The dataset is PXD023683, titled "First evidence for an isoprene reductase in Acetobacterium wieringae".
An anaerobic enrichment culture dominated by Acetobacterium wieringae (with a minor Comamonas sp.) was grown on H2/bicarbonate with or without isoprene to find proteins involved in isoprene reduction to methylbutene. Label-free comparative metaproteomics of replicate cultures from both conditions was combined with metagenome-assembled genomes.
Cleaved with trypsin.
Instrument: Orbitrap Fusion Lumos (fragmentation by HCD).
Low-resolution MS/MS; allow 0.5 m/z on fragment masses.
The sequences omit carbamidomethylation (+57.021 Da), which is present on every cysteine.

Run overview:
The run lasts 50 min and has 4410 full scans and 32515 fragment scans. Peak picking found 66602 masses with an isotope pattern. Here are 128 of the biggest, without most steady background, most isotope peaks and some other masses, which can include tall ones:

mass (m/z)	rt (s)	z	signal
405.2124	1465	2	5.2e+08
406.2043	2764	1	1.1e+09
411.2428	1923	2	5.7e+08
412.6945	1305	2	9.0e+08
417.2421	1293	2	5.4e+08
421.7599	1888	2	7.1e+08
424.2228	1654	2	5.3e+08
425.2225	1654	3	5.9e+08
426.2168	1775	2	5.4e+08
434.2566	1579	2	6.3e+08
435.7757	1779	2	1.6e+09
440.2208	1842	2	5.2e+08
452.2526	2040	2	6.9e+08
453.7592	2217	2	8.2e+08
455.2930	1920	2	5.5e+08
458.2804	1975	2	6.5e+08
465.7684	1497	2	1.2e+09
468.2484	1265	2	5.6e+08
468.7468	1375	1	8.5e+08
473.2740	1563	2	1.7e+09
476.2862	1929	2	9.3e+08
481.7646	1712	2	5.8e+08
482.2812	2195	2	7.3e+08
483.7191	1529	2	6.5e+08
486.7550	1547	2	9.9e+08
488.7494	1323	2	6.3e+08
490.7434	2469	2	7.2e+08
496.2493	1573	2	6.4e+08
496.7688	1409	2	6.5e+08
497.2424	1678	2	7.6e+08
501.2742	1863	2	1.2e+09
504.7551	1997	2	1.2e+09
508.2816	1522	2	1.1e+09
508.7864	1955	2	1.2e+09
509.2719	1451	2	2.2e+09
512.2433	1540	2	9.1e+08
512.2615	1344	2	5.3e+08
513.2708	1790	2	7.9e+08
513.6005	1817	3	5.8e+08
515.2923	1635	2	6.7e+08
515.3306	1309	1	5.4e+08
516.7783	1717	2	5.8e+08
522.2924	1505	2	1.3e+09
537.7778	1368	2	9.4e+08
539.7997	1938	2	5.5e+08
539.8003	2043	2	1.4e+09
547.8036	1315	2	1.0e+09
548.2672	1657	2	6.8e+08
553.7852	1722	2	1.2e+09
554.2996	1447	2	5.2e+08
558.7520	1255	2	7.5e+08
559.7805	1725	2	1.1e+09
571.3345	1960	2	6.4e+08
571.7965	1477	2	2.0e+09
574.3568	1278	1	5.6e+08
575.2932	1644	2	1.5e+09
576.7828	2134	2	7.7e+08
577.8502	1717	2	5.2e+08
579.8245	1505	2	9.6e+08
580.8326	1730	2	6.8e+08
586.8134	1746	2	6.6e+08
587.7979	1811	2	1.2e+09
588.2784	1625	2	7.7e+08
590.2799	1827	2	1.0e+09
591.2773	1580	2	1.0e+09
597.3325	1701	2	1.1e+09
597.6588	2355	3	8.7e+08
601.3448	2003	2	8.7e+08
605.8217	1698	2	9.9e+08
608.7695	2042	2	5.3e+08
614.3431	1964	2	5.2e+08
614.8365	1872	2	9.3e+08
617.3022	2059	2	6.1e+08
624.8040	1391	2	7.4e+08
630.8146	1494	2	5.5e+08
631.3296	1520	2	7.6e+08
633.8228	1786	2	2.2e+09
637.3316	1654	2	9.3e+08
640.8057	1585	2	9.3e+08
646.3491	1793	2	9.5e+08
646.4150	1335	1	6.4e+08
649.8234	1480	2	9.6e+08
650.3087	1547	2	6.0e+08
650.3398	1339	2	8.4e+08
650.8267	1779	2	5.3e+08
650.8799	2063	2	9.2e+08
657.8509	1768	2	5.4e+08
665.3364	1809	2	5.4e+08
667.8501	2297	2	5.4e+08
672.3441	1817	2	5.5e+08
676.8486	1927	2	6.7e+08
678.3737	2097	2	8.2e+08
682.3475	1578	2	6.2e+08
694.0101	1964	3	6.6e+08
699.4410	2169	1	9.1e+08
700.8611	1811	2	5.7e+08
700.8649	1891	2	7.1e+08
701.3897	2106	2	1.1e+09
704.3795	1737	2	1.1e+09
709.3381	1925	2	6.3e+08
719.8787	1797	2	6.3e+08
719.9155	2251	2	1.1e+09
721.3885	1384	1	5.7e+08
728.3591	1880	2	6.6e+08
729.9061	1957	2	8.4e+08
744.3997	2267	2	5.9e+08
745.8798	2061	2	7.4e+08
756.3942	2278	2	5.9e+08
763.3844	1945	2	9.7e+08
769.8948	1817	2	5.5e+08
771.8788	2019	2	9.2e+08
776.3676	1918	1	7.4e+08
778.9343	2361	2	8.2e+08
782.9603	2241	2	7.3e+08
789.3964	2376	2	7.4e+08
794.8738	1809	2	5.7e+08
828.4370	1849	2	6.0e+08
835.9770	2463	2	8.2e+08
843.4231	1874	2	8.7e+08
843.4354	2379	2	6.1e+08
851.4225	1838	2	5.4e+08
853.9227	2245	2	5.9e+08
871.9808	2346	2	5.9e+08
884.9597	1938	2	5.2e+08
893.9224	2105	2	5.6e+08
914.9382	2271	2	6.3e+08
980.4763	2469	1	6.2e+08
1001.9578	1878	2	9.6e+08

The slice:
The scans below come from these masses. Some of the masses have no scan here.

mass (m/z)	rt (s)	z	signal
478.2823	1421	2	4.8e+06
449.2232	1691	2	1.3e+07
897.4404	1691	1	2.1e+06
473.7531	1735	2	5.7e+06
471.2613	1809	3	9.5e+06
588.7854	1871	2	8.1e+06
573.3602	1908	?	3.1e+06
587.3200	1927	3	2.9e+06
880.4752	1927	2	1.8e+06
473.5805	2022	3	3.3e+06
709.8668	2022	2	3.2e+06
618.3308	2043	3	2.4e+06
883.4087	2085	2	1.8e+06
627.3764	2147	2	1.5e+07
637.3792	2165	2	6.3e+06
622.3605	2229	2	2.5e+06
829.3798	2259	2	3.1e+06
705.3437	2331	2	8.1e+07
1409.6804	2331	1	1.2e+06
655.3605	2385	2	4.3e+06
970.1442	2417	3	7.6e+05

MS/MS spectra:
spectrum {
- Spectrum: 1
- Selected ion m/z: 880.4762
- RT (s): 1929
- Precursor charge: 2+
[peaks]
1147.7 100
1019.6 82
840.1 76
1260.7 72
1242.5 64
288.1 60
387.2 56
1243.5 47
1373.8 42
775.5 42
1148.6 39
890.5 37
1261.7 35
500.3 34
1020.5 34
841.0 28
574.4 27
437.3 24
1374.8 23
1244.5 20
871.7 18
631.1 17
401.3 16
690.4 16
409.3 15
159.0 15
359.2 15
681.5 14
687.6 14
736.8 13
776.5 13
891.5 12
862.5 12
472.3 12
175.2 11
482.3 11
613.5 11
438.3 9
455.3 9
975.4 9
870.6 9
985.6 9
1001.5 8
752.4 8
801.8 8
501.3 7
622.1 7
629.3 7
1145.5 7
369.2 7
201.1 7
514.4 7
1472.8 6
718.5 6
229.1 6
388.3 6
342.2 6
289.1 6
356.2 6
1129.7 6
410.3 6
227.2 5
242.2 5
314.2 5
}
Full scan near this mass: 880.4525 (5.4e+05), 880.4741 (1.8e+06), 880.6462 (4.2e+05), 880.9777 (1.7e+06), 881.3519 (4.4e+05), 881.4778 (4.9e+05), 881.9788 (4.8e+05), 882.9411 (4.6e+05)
Ranked matches:
  SAEVLLKEDGSTELIR | almost certain, 99%
Assignments:
| m/z | ion |
|---|---|
| 175.2 | y1 |
| 401.3 | y3 |
| 718.5 | y6 |
| 775.5 | y7 |
| 890.5 | y8 |
| 1019.6 | y9 |
| 1147.7 | y10 |
| 574.4 | y10^2+ |
| 1260.7 | y11 |
| 631.1 | y11^2+ |
| 1373.8 | y12 |
| 687.6 | y12^2+ |
| 159.0 | b2 |
| 387.2 | b4 |
| 500.3 | b5 |
| 613.5 | b6 |
| 870.6 | b8 |
| 985.6 | b9 |
| 1001.5 | y9-H2O |
| 369.2 | b4-H2O |
| 482.3 | b5-H2O |
| 359.2 | a4 |
| 472.3 | a5 |
| 288.1 | b3 or y2 |
| 736.8 | y13^2+ or b14^2+ |
| 871.7 | precursor-H2O^2+ |
| 388.3 | b4 13C |
| 776.5 | y7 13C |
| 891.5 | y8 13C |
| 1020.5 | y9 13C |
| 1148.6 | y10 13C |
| 1261.7 | y11 13C |
| 1374.8 | y12 13C |

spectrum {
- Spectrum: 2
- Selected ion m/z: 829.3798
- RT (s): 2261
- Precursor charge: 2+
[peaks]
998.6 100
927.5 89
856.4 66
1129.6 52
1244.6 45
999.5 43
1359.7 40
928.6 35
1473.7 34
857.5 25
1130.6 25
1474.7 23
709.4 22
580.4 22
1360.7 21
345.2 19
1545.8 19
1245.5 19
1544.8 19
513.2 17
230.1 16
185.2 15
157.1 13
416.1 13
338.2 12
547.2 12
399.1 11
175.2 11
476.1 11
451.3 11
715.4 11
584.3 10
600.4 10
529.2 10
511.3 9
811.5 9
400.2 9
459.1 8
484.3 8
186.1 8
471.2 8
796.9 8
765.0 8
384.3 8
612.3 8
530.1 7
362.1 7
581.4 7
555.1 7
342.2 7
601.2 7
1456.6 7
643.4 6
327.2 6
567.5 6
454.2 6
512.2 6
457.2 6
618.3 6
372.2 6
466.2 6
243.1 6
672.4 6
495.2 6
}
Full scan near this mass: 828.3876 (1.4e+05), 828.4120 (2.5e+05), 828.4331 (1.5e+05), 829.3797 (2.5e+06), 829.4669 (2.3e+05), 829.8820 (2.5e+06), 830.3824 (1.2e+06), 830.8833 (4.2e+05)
Ranked matches:
  IANDDMAAFEELYR | almost certain, 99%
Assignments:
| m/z | ion |
|---|---|
| 175.2 | y1 |
| 338.2 | y2 |
| 451.3 | y3 |
| 580.4 | y4 |
| 709.4 | y5 |
| 856.4 | y6 |
| 927.5 | y7 |
| 998.6 | y8 |
| 1129.6 | y9 |
| 1244.6 | y10 |
| 1359.7 | y11 |
| 1473.7 | y12 |
| 1544.8 | y13 |
| 185.2 | b2 |
| 529.2 | b5 |
| 1456.6 | y12-NH3 |
| 511.3 | b5-H2O |
| 643.4 | b6-NH3 |
| 157.1 | y1-H2O or a2 |
| 581.4 | y4 13C |
| 857.5 | y6 13C |
| 928.6 | y7 13C |
| 999.5 | y8 13C |
| 1130.6 | y9 13C |
| 1245.5 | y10 13C |
| 1360.7 | y11 13C |
| 1474.7 | y12 13C |
| 1545.8 | y13 13C |

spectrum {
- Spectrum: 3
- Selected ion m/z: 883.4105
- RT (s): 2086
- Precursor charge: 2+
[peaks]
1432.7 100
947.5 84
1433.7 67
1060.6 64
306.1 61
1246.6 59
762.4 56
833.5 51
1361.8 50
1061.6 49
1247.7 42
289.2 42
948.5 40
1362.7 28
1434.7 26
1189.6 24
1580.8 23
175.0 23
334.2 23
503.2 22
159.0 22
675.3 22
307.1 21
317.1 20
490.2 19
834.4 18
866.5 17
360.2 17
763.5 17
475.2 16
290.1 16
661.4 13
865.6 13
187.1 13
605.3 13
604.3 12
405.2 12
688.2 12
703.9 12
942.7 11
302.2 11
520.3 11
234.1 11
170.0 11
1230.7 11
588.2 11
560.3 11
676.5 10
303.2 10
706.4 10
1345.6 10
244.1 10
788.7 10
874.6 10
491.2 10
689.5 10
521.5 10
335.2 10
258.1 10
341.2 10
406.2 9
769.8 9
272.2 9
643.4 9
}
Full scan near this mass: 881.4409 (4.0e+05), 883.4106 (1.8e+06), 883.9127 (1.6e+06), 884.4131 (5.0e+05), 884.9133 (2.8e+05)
Ranked matches:
  WFADGELNASANSLDR | almost certain, 99%
Assignments:
| m/z | ion |
|---|---|
| 175.0 | y1 |
| 490.2 | y4 |
| 604.3 | y5 |
| 675.3 | y6 |
| 762.4 | y7 |
| 833.5 | y8 |
| 947.5 | y9 |
| 1060.6 | y10 |
| 1189.6 | y11 |
| 1246.6 | y12 |
| 1361.8 | y13 |
| 1432.7 | y14 |
| 334.2 | b2 |
| 405.2 | b3 |
| 520.3 | b4 |
| 706.4 | b6 |
| 272.2 | y2-H2O |
| 560.3 | b5-NH3 |
| 688.2 | b6-H2O |
| 1345.6 | b13-H2O |
| 306.1 | a2 |
| 874.6 | precursor-H2O^2+ |
| 676.5 | y6 13C |
| 763.5 | y7 13C |
| 834.4 | y8 13C |
| 948.5 | y9 13C |
| 1061.6 | y10 13C |
| 1247.7 | y12 13C |
| 1362.7 | y13 13C |
| 1433.7 | y14 13C |

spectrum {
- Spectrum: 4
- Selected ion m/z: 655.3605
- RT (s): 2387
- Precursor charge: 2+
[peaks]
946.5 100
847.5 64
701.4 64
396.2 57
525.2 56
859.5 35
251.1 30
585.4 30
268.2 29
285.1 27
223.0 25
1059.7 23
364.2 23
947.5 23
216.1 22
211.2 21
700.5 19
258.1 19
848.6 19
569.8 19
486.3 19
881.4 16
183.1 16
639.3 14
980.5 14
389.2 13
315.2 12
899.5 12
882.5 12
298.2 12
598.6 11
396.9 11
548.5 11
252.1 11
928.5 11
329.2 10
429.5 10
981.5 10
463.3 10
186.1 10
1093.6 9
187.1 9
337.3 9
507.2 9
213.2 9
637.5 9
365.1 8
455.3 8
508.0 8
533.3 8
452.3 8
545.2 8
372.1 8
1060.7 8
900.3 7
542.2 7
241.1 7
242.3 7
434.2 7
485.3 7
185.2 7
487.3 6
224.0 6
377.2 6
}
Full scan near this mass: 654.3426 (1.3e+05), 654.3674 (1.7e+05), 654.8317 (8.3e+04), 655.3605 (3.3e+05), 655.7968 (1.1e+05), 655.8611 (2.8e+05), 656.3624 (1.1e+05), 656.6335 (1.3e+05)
Ranked matches:
  SYLVFDVPLTR | almost certain, 99%
Assignments:
| m/z | ion |
|---|---|
| 389.2 | y3 |
| 486.3 | y4 |
| 585.4 | y5 |
| 700.5 | y6 |
| 847.5 | y7 |
| 946.5 | y8 |
| 1059.7 | y9 |
| 251.1 | b2 |
| 364.2 | b3 |
| 463.3 | b4 |
| 258.1 | y2-H2O |
| 372.1 | y3-NH3 |
| 928.5 | y8-H2O |
| 223.0 | a2 |
| 487.3 | y4 13C |
| 848.6 | y7 13C |
| 947.5 | y8 13C |
| 1060.7 | y9 13C |

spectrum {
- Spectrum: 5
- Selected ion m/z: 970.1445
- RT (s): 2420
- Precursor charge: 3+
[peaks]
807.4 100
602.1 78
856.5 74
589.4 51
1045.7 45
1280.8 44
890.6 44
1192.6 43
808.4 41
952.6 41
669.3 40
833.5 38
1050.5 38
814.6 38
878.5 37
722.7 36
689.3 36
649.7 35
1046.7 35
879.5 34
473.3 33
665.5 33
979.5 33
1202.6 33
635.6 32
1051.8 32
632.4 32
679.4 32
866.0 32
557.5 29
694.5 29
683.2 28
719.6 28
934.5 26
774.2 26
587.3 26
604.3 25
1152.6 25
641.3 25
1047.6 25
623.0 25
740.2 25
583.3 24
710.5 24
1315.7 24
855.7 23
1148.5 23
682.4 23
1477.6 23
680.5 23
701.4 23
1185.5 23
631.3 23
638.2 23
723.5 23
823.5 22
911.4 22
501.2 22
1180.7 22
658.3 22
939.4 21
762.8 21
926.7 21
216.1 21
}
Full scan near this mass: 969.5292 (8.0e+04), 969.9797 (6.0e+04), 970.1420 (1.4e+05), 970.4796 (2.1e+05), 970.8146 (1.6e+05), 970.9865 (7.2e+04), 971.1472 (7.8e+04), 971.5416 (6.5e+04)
Ranked matches:
  FVTQLENNANAIEALTEATAGATSQESK | highly likely, 90%
Assignments:
| m/z | ion |
|---|---|
| 679.4 | y6 |
| 807.4 | y8 |
| 878.5 | y9 |
| 979.5 | y10 |
| 1050.5 | y11 |
| 1280.8 | y13 |
| 589.4 | b5 |
| 1202.6 | b11 |
| 1315.7 | b12 |
| 216.1 | y2-H2O |
| 701.4 | b6-NH3 |
| 1185.5 | b11-NH3 |
| 856.5 | b16-H2O^2+ |
| 808.4 | y8 13C |

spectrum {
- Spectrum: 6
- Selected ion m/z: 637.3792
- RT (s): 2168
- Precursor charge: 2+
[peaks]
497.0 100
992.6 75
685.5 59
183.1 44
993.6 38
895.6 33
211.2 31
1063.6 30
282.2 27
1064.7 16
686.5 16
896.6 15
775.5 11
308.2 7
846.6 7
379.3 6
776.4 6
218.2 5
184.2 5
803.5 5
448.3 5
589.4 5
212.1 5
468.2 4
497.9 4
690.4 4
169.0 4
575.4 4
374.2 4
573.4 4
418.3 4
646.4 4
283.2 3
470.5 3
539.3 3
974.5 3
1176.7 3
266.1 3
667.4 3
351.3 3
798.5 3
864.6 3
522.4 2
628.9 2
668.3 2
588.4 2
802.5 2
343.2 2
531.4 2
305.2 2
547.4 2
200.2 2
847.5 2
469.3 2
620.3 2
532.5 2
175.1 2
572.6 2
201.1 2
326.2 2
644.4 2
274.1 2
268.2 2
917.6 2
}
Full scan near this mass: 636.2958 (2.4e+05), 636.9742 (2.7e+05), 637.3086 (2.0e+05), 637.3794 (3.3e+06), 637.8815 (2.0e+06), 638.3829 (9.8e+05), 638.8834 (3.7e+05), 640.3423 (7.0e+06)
Ranked matches:
  PIAPPIPGLAEAK | almost certain, 99%
Assignments:
| m/z | ion |
|---|---|
| 218.2 | y2 |
| 418.3 | y4 |
| 531.4 | y5 |
| 588.4 | y6 |
| 685.5 | y7 |
| 343.2 | y7^2+ |
| 798.5 | y8 |
| 895.6 | y9 |
| 992.6 | y10 |
| 497.0 | y10^2+ |
| 1063.6 | y11 |
| 1176.7 | y12 |
| 211.2 | b2 |
| 282.2 | b3 |
| 379.3 | b4 |
| 589.4 | b6 |
| 686.5 | b7 |
| 200.2 | y2-H2O |
| 667.4 | y7-H2O |
| 974.5 | y10-H2O |
| 183.1 | a2 |
| 351.3 | a4 |
| 896.6 | y9 13C |
| 993.6 | y10 13C |
| 1064.7 | y11 13C |

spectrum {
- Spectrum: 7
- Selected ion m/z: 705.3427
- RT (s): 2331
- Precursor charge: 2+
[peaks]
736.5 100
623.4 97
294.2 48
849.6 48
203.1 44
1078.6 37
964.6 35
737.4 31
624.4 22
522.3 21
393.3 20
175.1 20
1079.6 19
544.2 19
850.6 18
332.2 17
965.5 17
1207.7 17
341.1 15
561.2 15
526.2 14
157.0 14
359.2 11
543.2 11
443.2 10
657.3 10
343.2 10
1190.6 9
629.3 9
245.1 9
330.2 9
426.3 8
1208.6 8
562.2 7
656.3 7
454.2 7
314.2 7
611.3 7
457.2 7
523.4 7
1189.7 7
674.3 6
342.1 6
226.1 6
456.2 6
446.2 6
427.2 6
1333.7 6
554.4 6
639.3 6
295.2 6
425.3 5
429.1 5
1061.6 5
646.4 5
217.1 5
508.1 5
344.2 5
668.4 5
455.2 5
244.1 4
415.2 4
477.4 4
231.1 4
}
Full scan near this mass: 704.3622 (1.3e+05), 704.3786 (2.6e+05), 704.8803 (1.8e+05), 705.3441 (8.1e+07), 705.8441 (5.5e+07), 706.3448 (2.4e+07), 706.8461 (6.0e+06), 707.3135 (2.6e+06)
Ranked matches:
  SDENDLITEVFK | almost certain, 99%
Assignments:
| m/z | ion |
|---|---|
| 294.2 | y2 |
| 393.3 | y3 |
| 522.3 | y4 |
| 623.4 | y5 |
| 736.5 | y6 |
| 849.6 | y7 |
| 425.3 | y7^2+ |
| 964.6 | y8 |
| 1078.6 | y9 |
| 1207.7 | y10 |
| 203.1 | b2 |
| 332.2 | b3 |
| 446.2 | b4 |
| 561.2 | b5 |
| 674.3 | b6 |
| 1061.6 | y9-NH3 |
| 1189.7 | y10-H2O |
| 1190.6 | y10-NH3 |
| 314.2 | b3-H2O |
| 429.1 | b4-NH3 |
| 543.2 | b5-H2O |
| 544.2 | b5-NH3 |
| 656.3 | b6-H2O |
| 657.3 | b6-NH3 |
| 175.1 | a2 |
| 646.4 | a6 |
| 523.4 | y4 13C |
| 624.4 | y5 13C |
| 737.4 | y6 13C |
| 850.6 | y7 13C |
| 965.5 | y8 13C |
| 1079.6 | y9 13C |
| 1208.6 | y10 13C |

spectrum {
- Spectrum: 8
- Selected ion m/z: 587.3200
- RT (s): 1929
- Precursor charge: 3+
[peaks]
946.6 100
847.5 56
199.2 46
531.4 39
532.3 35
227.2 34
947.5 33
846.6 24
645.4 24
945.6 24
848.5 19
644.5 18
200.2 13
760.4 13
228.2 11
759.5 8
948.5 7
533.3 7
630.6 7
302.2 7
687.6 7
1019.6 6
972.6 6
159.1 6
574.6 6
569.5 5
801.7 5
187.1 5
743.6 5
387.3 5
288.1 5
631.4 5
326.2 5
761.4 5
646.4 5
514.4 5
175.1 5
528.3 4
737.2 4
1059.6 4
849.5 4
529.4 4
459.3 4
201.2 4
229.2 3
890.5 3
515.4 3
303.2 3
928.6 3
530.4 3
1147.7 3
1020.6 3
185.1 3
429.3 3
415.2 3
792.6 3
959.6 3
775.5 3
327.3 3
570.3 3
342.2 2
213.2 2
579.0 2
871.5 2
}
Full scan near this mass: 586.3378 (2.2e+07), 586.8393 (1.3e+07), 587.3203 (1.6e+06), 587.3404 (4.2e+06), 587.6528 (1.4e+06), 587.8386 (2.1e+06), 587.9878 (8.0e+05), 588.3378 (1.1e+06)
The same neutral mass as scan 1, at another charge and at about the same time. The peaks in common include that scan's b2, b4, y1, y7, y8, y9, y10 and y12^2+.
Ranked matches:
  SAEVLLKEDGSTELIR | highly likely, 90%
Assignments:
| m/z | ion |
|---|---|
| 175.1 | y1 |
| 775.5 | y7 |
| 890.5 | y8 |
| 1019.6 | y9 |
| 1147.7 | y10 |
| 687.6 | y12^2+ |
| 801.7 | y14^2+ |
| 159.1 | b2 |
| 387.3 | b4 |
| 1020.6 | y9 13C |

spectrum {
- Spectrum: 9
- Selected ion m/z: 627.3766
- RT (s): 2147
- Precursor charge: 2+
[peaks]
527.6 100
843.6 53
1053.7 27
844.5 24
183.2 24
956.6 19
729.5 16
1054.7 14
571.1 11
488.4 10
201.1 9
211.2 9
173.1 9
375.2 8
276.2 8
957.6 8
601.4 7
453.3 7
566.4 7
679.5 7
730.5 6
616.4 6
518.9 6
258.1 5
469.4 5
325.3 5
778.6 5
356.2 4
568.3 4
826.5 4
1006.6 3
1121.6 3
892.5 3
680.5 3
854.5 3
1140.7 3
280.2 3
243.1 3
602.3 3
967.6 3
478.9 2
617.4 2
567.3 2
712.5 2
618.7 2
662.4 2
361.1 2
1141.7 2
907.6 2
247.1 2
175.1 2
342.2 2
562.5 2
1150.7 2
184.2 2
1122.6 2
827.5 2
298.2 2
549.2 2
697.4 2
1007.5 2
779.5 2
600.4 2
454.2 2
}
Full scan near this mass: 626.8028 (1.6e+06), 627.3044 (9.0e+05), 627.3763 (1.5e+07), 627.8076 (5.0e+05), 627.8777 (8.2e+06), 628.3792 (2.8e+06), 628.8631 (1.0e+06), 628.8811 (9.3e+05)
Ranked matches:
  LSPINQILVEK | almost certain, 99%
Assignments:
| m/z | ion |
|---|---|
| 276.2 | y2 |
| 375.2 | y3 |
| 488.4 | y4 |
| 601.4 | y5 |
| 729.5 | y6 |
| 843.6 | y7 |
| 956.6 | y8 |
| 478.9 | y8^2+ |
| 1053.7 | y9 |
| 527.6 | y9^2+ |
| 1140.7 | y10 |
| 571.1 | y10^2+ |
| 201.1 | b2 |
| 298.2 | b3 |
| 258.1 | y2-H2O |
| 712.5 | y6-NH3 |
| 826.5 | y7-NH3 |
| 183.2 | b2-H2O |
| 280.2 | b3-H2O |
| 173.1 | a2 |
| 602.3 | y5 13C |
| 730.5 | y6 13C |
| 827.5 | y7-NH3 13C |
| 844.5 | y7 13C |
| 957.6 | y8 13C |
| 1054.7 | y9 13C |
| 1141.7 | y10 13C |

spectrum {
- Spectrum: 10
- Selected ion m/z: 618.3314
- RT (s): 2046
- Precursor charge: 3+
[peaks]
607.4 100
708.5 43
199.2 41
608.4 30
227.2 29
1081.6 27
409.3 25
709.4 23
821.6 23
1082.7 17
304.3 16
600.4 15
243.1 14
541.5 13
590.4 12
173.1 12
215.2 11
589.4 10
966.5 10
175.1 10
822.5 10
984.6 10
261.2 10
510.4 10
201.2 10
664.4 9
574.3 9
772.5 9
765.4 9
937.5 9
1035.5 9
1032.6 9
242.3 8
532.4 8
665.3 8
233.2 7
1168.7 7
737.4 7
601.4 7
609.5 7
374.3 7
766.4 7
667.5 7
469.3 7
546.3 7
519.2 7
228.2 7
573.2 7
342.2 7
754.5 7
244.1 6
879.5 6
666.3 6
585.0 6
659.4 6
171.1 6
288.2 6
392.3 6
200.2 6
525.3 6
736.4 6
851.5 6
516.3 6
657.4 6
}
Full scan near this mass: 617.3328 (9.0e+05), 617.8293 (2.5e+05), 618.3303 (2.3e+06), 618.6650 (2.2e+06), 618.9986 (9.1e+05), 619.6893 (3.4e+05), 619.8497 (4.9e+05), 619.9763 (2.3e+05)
Ranked matches:
  LLIETDSPYLTPTPHR | almost certain, 99%
Assignments:
| m/z | ion |
|---|---|
| 175.1 | y1 |
| 409.3 | y3 |
| 510.4 | y4 |
| 607.4 | y5 |
| 304.3 | y5^2+ |
| 708.5 | y6 |
| 821.6 | y7 |
| 984.6 | y8 |
| 1081.6 | y9 |
| 541.5 | y9^2+ |
| 1168.7 | y10 |
| 585.0 | y10^2+ |
| 227.2 | b2 |
| 469.3 | b4 |
| 772.5 | b7 |
| 1032.6 | b9 |
| 392.3 | y3-NH3 |
| 589.4 | y5-H2O |
| 590.4 | y5-NH3 |
| 532.4 | y9-H2O^2+ |
| 667.5 | b6-H2O |
| 754.5 | b7-H2O |
| 199.2 | a2 |
| 608.4 | y5 13C |
| 709.4 | y6 13C |
| 822.5 | y7 13C |
| 1082.7 | y9 13C |

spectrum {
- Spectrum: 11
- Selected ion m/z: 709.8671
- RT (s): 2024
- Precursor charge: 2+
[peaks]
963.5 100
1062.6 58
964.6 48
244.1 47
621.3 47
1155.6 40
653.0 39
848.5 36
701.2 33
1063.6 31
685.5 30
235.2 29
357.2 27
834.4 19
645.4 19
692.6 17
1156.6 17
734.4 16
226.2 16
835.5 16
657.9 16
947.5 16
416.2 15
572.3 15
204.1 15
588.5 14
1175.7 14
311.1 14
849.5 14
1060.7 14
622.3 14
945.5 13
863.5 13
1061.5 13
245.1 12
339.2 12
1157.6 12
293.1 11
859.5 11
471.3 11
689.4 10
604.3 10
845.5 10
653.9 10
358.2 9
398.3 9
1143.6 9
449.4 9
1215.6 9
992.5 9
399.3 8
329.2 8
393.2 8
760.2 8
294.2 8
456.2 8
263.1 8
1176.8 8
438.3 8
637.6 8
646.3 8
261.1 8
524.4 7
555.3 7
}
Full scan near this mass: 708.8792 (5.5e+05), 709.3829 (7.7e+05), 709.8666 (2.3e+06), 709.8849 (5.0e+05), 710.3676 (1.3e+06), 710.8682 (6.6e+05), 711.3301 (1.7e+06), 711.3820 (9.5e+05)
Ranked matches:
  ENLVDYLRPDGK | almost certain, 99%
Assignments:
| m/z | ion |
|---|---|
| 204.1 | y2 |
| 416.2 | y4 |
| 572.3 | y5 |
| 685.5 | y6 |
| 848.5 | y7 |
| 963.5 | y8 |
| 1062.6 | y9 |
| 1175.7 | y10 |
| 588.5 | y10^2+ |
| 645.4 | y11^2+ |
| 244.1 | b2 |
| 357.2 | b3 |
| 456.2 | b4 |
| 734.4 | b6 |
| 1215.6 | b10 |
| 398.3 | y4-H2O |
| 555.3 | y5-NH3 |
| 945.5 | y8-H2O |
| 226.2 | b2-H2O |
| 339.2 | b3-H2O |
| 438.3 | b4-H2O |
| 329.2 | a3 |
| 701.2 | precursor-H2O^2+ |
| 358.2 | b3 13C |
| 849.5 | y7 13C |
| 964.6 | y8 13C |
| 1063.6 | y9 13C |
| 1176.8 | y10 13C |

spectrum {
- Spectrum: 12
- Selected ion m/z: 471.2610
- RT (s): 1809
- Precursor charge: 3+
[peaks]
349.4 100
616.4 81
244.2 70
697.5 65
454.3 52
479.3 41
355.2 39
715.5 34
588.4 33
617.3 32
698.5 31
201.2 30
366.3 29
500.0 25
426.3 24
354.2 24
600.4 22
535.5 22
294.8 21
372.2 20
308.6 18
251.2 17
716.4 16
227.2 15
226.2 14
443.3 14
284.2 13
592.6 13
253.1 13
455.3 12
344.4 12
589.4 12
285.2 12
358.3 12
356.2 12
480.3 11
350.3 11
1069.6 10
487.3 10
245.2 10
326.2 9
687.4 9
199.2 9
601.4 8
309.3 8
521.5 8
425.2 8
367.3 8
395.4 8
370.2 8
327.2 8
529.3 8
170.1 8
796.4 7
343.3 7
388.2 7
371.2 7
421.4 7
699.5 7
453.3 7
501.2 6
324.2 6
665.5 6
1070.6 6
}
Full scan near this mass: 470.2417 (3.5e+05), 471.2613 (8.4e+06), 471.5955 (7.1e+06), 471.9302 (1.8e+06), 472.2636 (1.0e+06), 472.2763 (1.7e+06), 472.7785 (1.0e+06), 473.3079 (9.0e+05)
Ranked matches:
  DIHLHVPEGAVPK | almost certain, 99%
Assignments:
| m/z | ion |
|---|---|
| 244.2 | y2 |
| 343.3 | y3 |
| 600.4 | y6 |
| 697.5 | y7 |
| 349.4 | y7^2+ |
| 796.4 | y8 |
| 592.6 | y11^2+ |
| 395.4 | y11^3+ |
| 366.3 | b3 |
| 479.3 | b4 |
| 616.4 | b5 |
| 715.5 | b6 |
| 358.3 | b6^2+ |
| 500.0 | b9^2+ |
| 1069.6 | b10 |
| 535.5 | b10^2+ |
| 226.2 | y2-H2O |
| 227.2 | y2-NH3 |
| 453.3 | y5-H2O |
| 201.2 | a2 |
| 588.4 | a5 |
| 308.6 | b5^2+ or b8-H2O^3+ |
| 367.3 | b3 13C |
| 480.3 | b4 13C |
| 601.4 | y6 13C |
| 617.3 | b5 13C |
| 698.5 | y7 13C |
| 716.4 | b6 13C |
| 1070.6 | b10 13C |

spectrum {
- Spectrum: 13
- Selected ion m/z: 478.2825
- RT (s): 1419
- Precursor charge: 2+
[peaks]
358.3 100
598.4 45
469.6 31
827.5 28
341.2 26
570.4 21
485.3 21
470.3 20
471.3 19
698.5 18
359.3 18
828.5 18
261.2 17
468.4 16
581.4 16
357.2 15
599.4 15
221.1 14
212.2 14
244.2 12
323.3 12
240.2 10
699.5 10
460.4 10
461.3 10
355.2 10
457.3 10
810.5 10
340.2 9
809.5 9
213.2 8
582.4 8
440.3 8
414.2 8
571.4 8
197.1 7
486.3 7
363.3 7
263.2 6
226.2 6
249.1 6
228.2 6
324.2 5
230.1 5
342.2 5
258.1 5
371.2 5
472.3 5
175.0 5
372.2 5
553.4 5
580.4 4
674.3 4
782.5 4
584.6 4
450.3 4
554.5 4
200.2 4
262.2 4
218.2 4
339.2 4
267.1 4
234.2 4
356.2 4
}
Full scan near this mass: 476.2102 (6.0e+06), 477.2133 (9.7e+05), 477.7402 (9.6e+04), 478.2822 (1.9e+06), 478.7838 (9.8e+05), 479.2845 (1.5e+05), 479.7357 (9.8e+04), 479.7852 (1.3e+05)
Ranked matches:
  KENIIPNK | almost certain, 98%
Assignments:
| m/z | ion |
|---|---|
| 261.2 | y2 |
| 358.3 | y3 |
| 471.3 | y4 |
| 584.6 | y5 |
| 698.5 | y6 |
| 827.5 | y7 |
| 414.2 | y7^2+ |
| 258.1 | b2 |
| 372.2 | b3 |
| 485.3 | b4 |
| 598.4 | b5 |
| 809.5 | b7 |
| 244.2 | y2-NH3 |
| 340.2 | y3-H2O |
| 341.2 | y3-NH3 |
| 810.5 | y7-NH3 |
| 240.2 | b2-H2O |
| 355.2 | b3-NH3 |
| 468.4 | b4-NH3 |
| 580.4 | b5-H2O |
| 581.4 | b5-NH3 |
| 230.1 | a2 |
| 457.3 | a4 |
| 570.4 | a5 |
| 469.6 | precursor-H2O^2+ |
| 359.3 | y3 13C |
| 472.3 | y4 13C |
| 486.3 | b4 13C |
| 599.4 | b5 13C |
| 699.5 | y6 13C |
| 828.5 | y7 13C |

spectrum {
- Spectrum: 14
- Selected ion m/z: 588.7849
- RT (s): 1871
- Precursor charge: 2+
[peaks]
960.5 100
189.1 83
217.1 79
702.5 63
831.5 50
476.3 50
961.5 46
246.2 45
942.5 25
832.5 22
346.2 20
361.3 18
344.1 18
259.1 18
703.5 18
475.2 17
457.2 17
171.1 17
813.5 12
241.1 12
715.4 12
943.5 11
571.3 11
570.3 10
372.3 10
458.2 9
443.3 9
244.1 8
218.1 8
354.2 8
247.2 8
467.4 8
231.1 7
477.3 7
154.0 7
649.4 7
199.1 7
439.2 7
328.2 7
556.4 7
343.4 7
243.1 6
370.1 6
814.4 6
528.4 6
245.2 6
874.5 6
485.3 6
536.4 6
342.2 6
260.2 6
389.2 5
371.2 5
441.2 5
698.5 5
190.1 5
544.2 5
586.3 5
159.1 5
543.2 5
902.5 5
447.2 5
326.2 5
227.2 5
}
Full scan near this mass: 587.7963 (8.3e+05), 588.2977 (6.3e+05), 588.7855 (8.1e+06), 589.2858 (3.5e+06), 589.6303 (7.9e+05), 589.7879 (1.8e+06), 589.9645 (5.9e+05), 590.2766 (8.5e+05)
Ranked matches:
  SEEELLDDVK | almost certain, 99%
Assignments:
| m/z | ion |
|---|---|
| 246.2 | y2 |
| 361.3 | y3 |
| 476.3 | y4 |
| 702.5 | y6 |
| 831.5 | y7 |
| 960.5 | y8 |
| 217.1 | b2 |
| 346.2 | b3 |
| 475.2 | b4 |
| 344.1 | y3-NH3 |
| 571.3 | y5-H2O |
| 813.5 | y7-H2O |
| 942.5 | y8-H2O |
| 199.1 | b2-H2O |
| 328.2 | b3-H2O |
| 457.2 | b4-H2O |
| 570.3 | b5-H2O |
| 189.1 | a2 |
| 447.2 | a4 |
| 477.3 | y4 13C |
| 703.5 | y6 13C |
| 832.5 | y7 13C |
| 961.5 | y8 13C |

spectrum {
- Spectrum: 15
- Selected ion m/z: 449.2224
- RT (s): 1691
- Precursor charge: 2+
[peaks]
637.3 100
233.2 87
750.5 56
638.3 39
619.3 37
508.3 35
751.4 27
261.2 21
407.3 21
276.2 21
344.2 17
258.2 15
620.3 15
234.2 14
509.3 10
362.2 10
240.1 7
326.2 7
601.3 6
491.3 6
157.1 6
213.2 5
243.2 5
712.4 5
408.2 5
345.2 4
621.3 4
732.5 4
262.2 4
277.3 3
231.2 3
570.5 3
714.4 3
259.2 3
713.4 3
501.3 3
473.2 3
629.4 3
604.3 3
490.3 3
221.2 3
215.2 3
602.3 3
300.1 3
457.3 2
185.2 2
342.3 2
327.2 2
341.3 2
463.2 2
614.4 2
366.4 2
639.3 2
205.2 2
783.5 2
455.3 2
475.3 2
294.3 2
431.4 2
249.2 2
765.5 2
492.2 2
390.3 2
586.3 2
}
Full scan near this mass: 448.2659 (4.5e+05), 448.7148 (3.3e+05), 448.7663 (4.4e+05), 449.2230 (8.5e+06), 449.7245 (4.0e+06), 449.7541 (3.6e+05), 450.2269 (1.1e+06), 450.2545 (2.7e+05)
Ranked matches:
  FLETMEK | almost certain, 99%
Assignments:
| m/z | ion |
|---|---|
| 276.2 | y2 |
| 407.3 | y3 |
| 508.3 | y4 |
| 637.3 | y5 |
| 750.5 | y6 |
| 261.2 | b2 |
| 751.4 | b6 |
| 258.2 | y2-H2O |
| 490.3 | y4-H2O |
| 732.5 | y6-H2O |
| 243.2 | b2-H2O |
| 473.2 | b4-H2O |
| 604.3 | b5-H2O |
| 233.2 | a2 |
| 362.2 | a3 |
| 408.2 | y3 13C |
| 509.3 | y4 13C |
| 638.3 | y5 13C |

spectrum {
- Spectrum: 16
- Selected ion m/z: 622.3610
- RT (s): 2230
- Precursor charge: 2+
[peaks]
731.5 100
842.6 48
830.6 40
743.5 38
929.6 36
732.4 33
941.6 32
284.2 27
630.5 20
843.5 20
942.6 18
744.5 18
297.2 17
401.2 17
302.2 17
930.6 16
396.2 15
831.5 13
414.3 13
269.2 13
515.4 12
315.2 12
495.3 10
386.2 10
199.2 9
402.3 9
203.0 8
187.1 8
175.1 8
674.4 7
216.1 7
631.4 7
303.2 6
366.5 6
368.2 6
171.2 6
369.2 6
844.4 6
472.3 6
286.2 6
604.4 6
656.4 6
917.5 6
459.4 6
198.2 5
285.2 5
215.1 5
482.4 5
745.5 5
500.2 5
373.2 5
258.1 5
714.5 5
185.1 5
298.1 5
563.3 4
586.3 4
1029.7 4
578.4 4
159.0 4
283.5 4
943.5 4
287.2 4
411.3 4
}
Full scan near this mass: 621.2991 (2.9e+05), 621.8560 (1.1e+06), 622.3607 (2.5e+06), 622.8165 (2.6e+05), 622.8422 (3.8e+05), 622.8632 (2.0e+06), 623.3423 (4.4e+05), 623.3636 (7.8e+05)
Ranked matches:
  DSVVVLDIVQR picked at isotope +1 | highly likely, 90%
Assignments:
| m/z | ion |
|---|---|
| 303.2 | y2 |
| 402.3 | y3 |
| 515.4 | y4 |
| 630.5 | y5 |
| 743.5 | y6 |
| 842.6 | y7 |
| 941.6 | y8 |
| 203.0 | b2 |
| 302.2 | b3 |
| 401.2 | b4 |
| 500.2 | b5 |
| 286.2 | y2-NH3 |
| 185.1 | b2-H2O |
| 284.2 | b3-H2O |
| 482.4 | b5-H2O |
| 373.2 | a4 |
| 631.4 | y5 13C |
| 744.5 | y6 13C |
| 843.5 | y7 13C |
| 942.6 | y8 13C |

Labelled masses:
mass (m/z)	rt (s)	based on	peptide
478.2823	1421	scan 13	KENIIPNK
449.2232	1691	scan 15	FLETMEK
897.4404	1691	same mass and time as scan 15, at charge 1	FLETMEK
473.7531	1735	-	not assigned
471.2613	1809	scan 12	DIHLHVPEGAVPK
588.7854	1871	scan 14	SEEELLDDVK
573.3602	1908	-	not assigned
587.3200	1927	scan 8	SAEVLLKEDGSTELIR
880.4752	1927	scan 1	SAEVLLKEDGSTELIR
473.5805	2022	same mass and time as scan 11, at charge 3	ENLVDYLRPDGK
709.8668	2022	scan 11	ENLVDYLRPDGK
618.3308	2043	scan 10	LLIETDSPYLTPTPHR
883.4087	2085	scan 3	WFADGELNASANSLDR
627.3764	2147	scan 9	LSPINQILVEK
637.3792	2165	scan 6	PIAPPIPGLAEAK
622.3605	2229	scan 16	DSVVVLDIVQR picked at isotope +1
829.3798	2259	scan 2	IANDDMAAFEELYR
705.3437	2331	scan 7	SDENDLITEVFK
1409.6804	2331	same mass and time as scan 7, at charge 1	SDENDLITEVFK
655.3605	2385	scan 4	SYLVFDVPLTR
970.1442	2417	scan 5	FVTQLENNANAIEALTEATAGATSQESK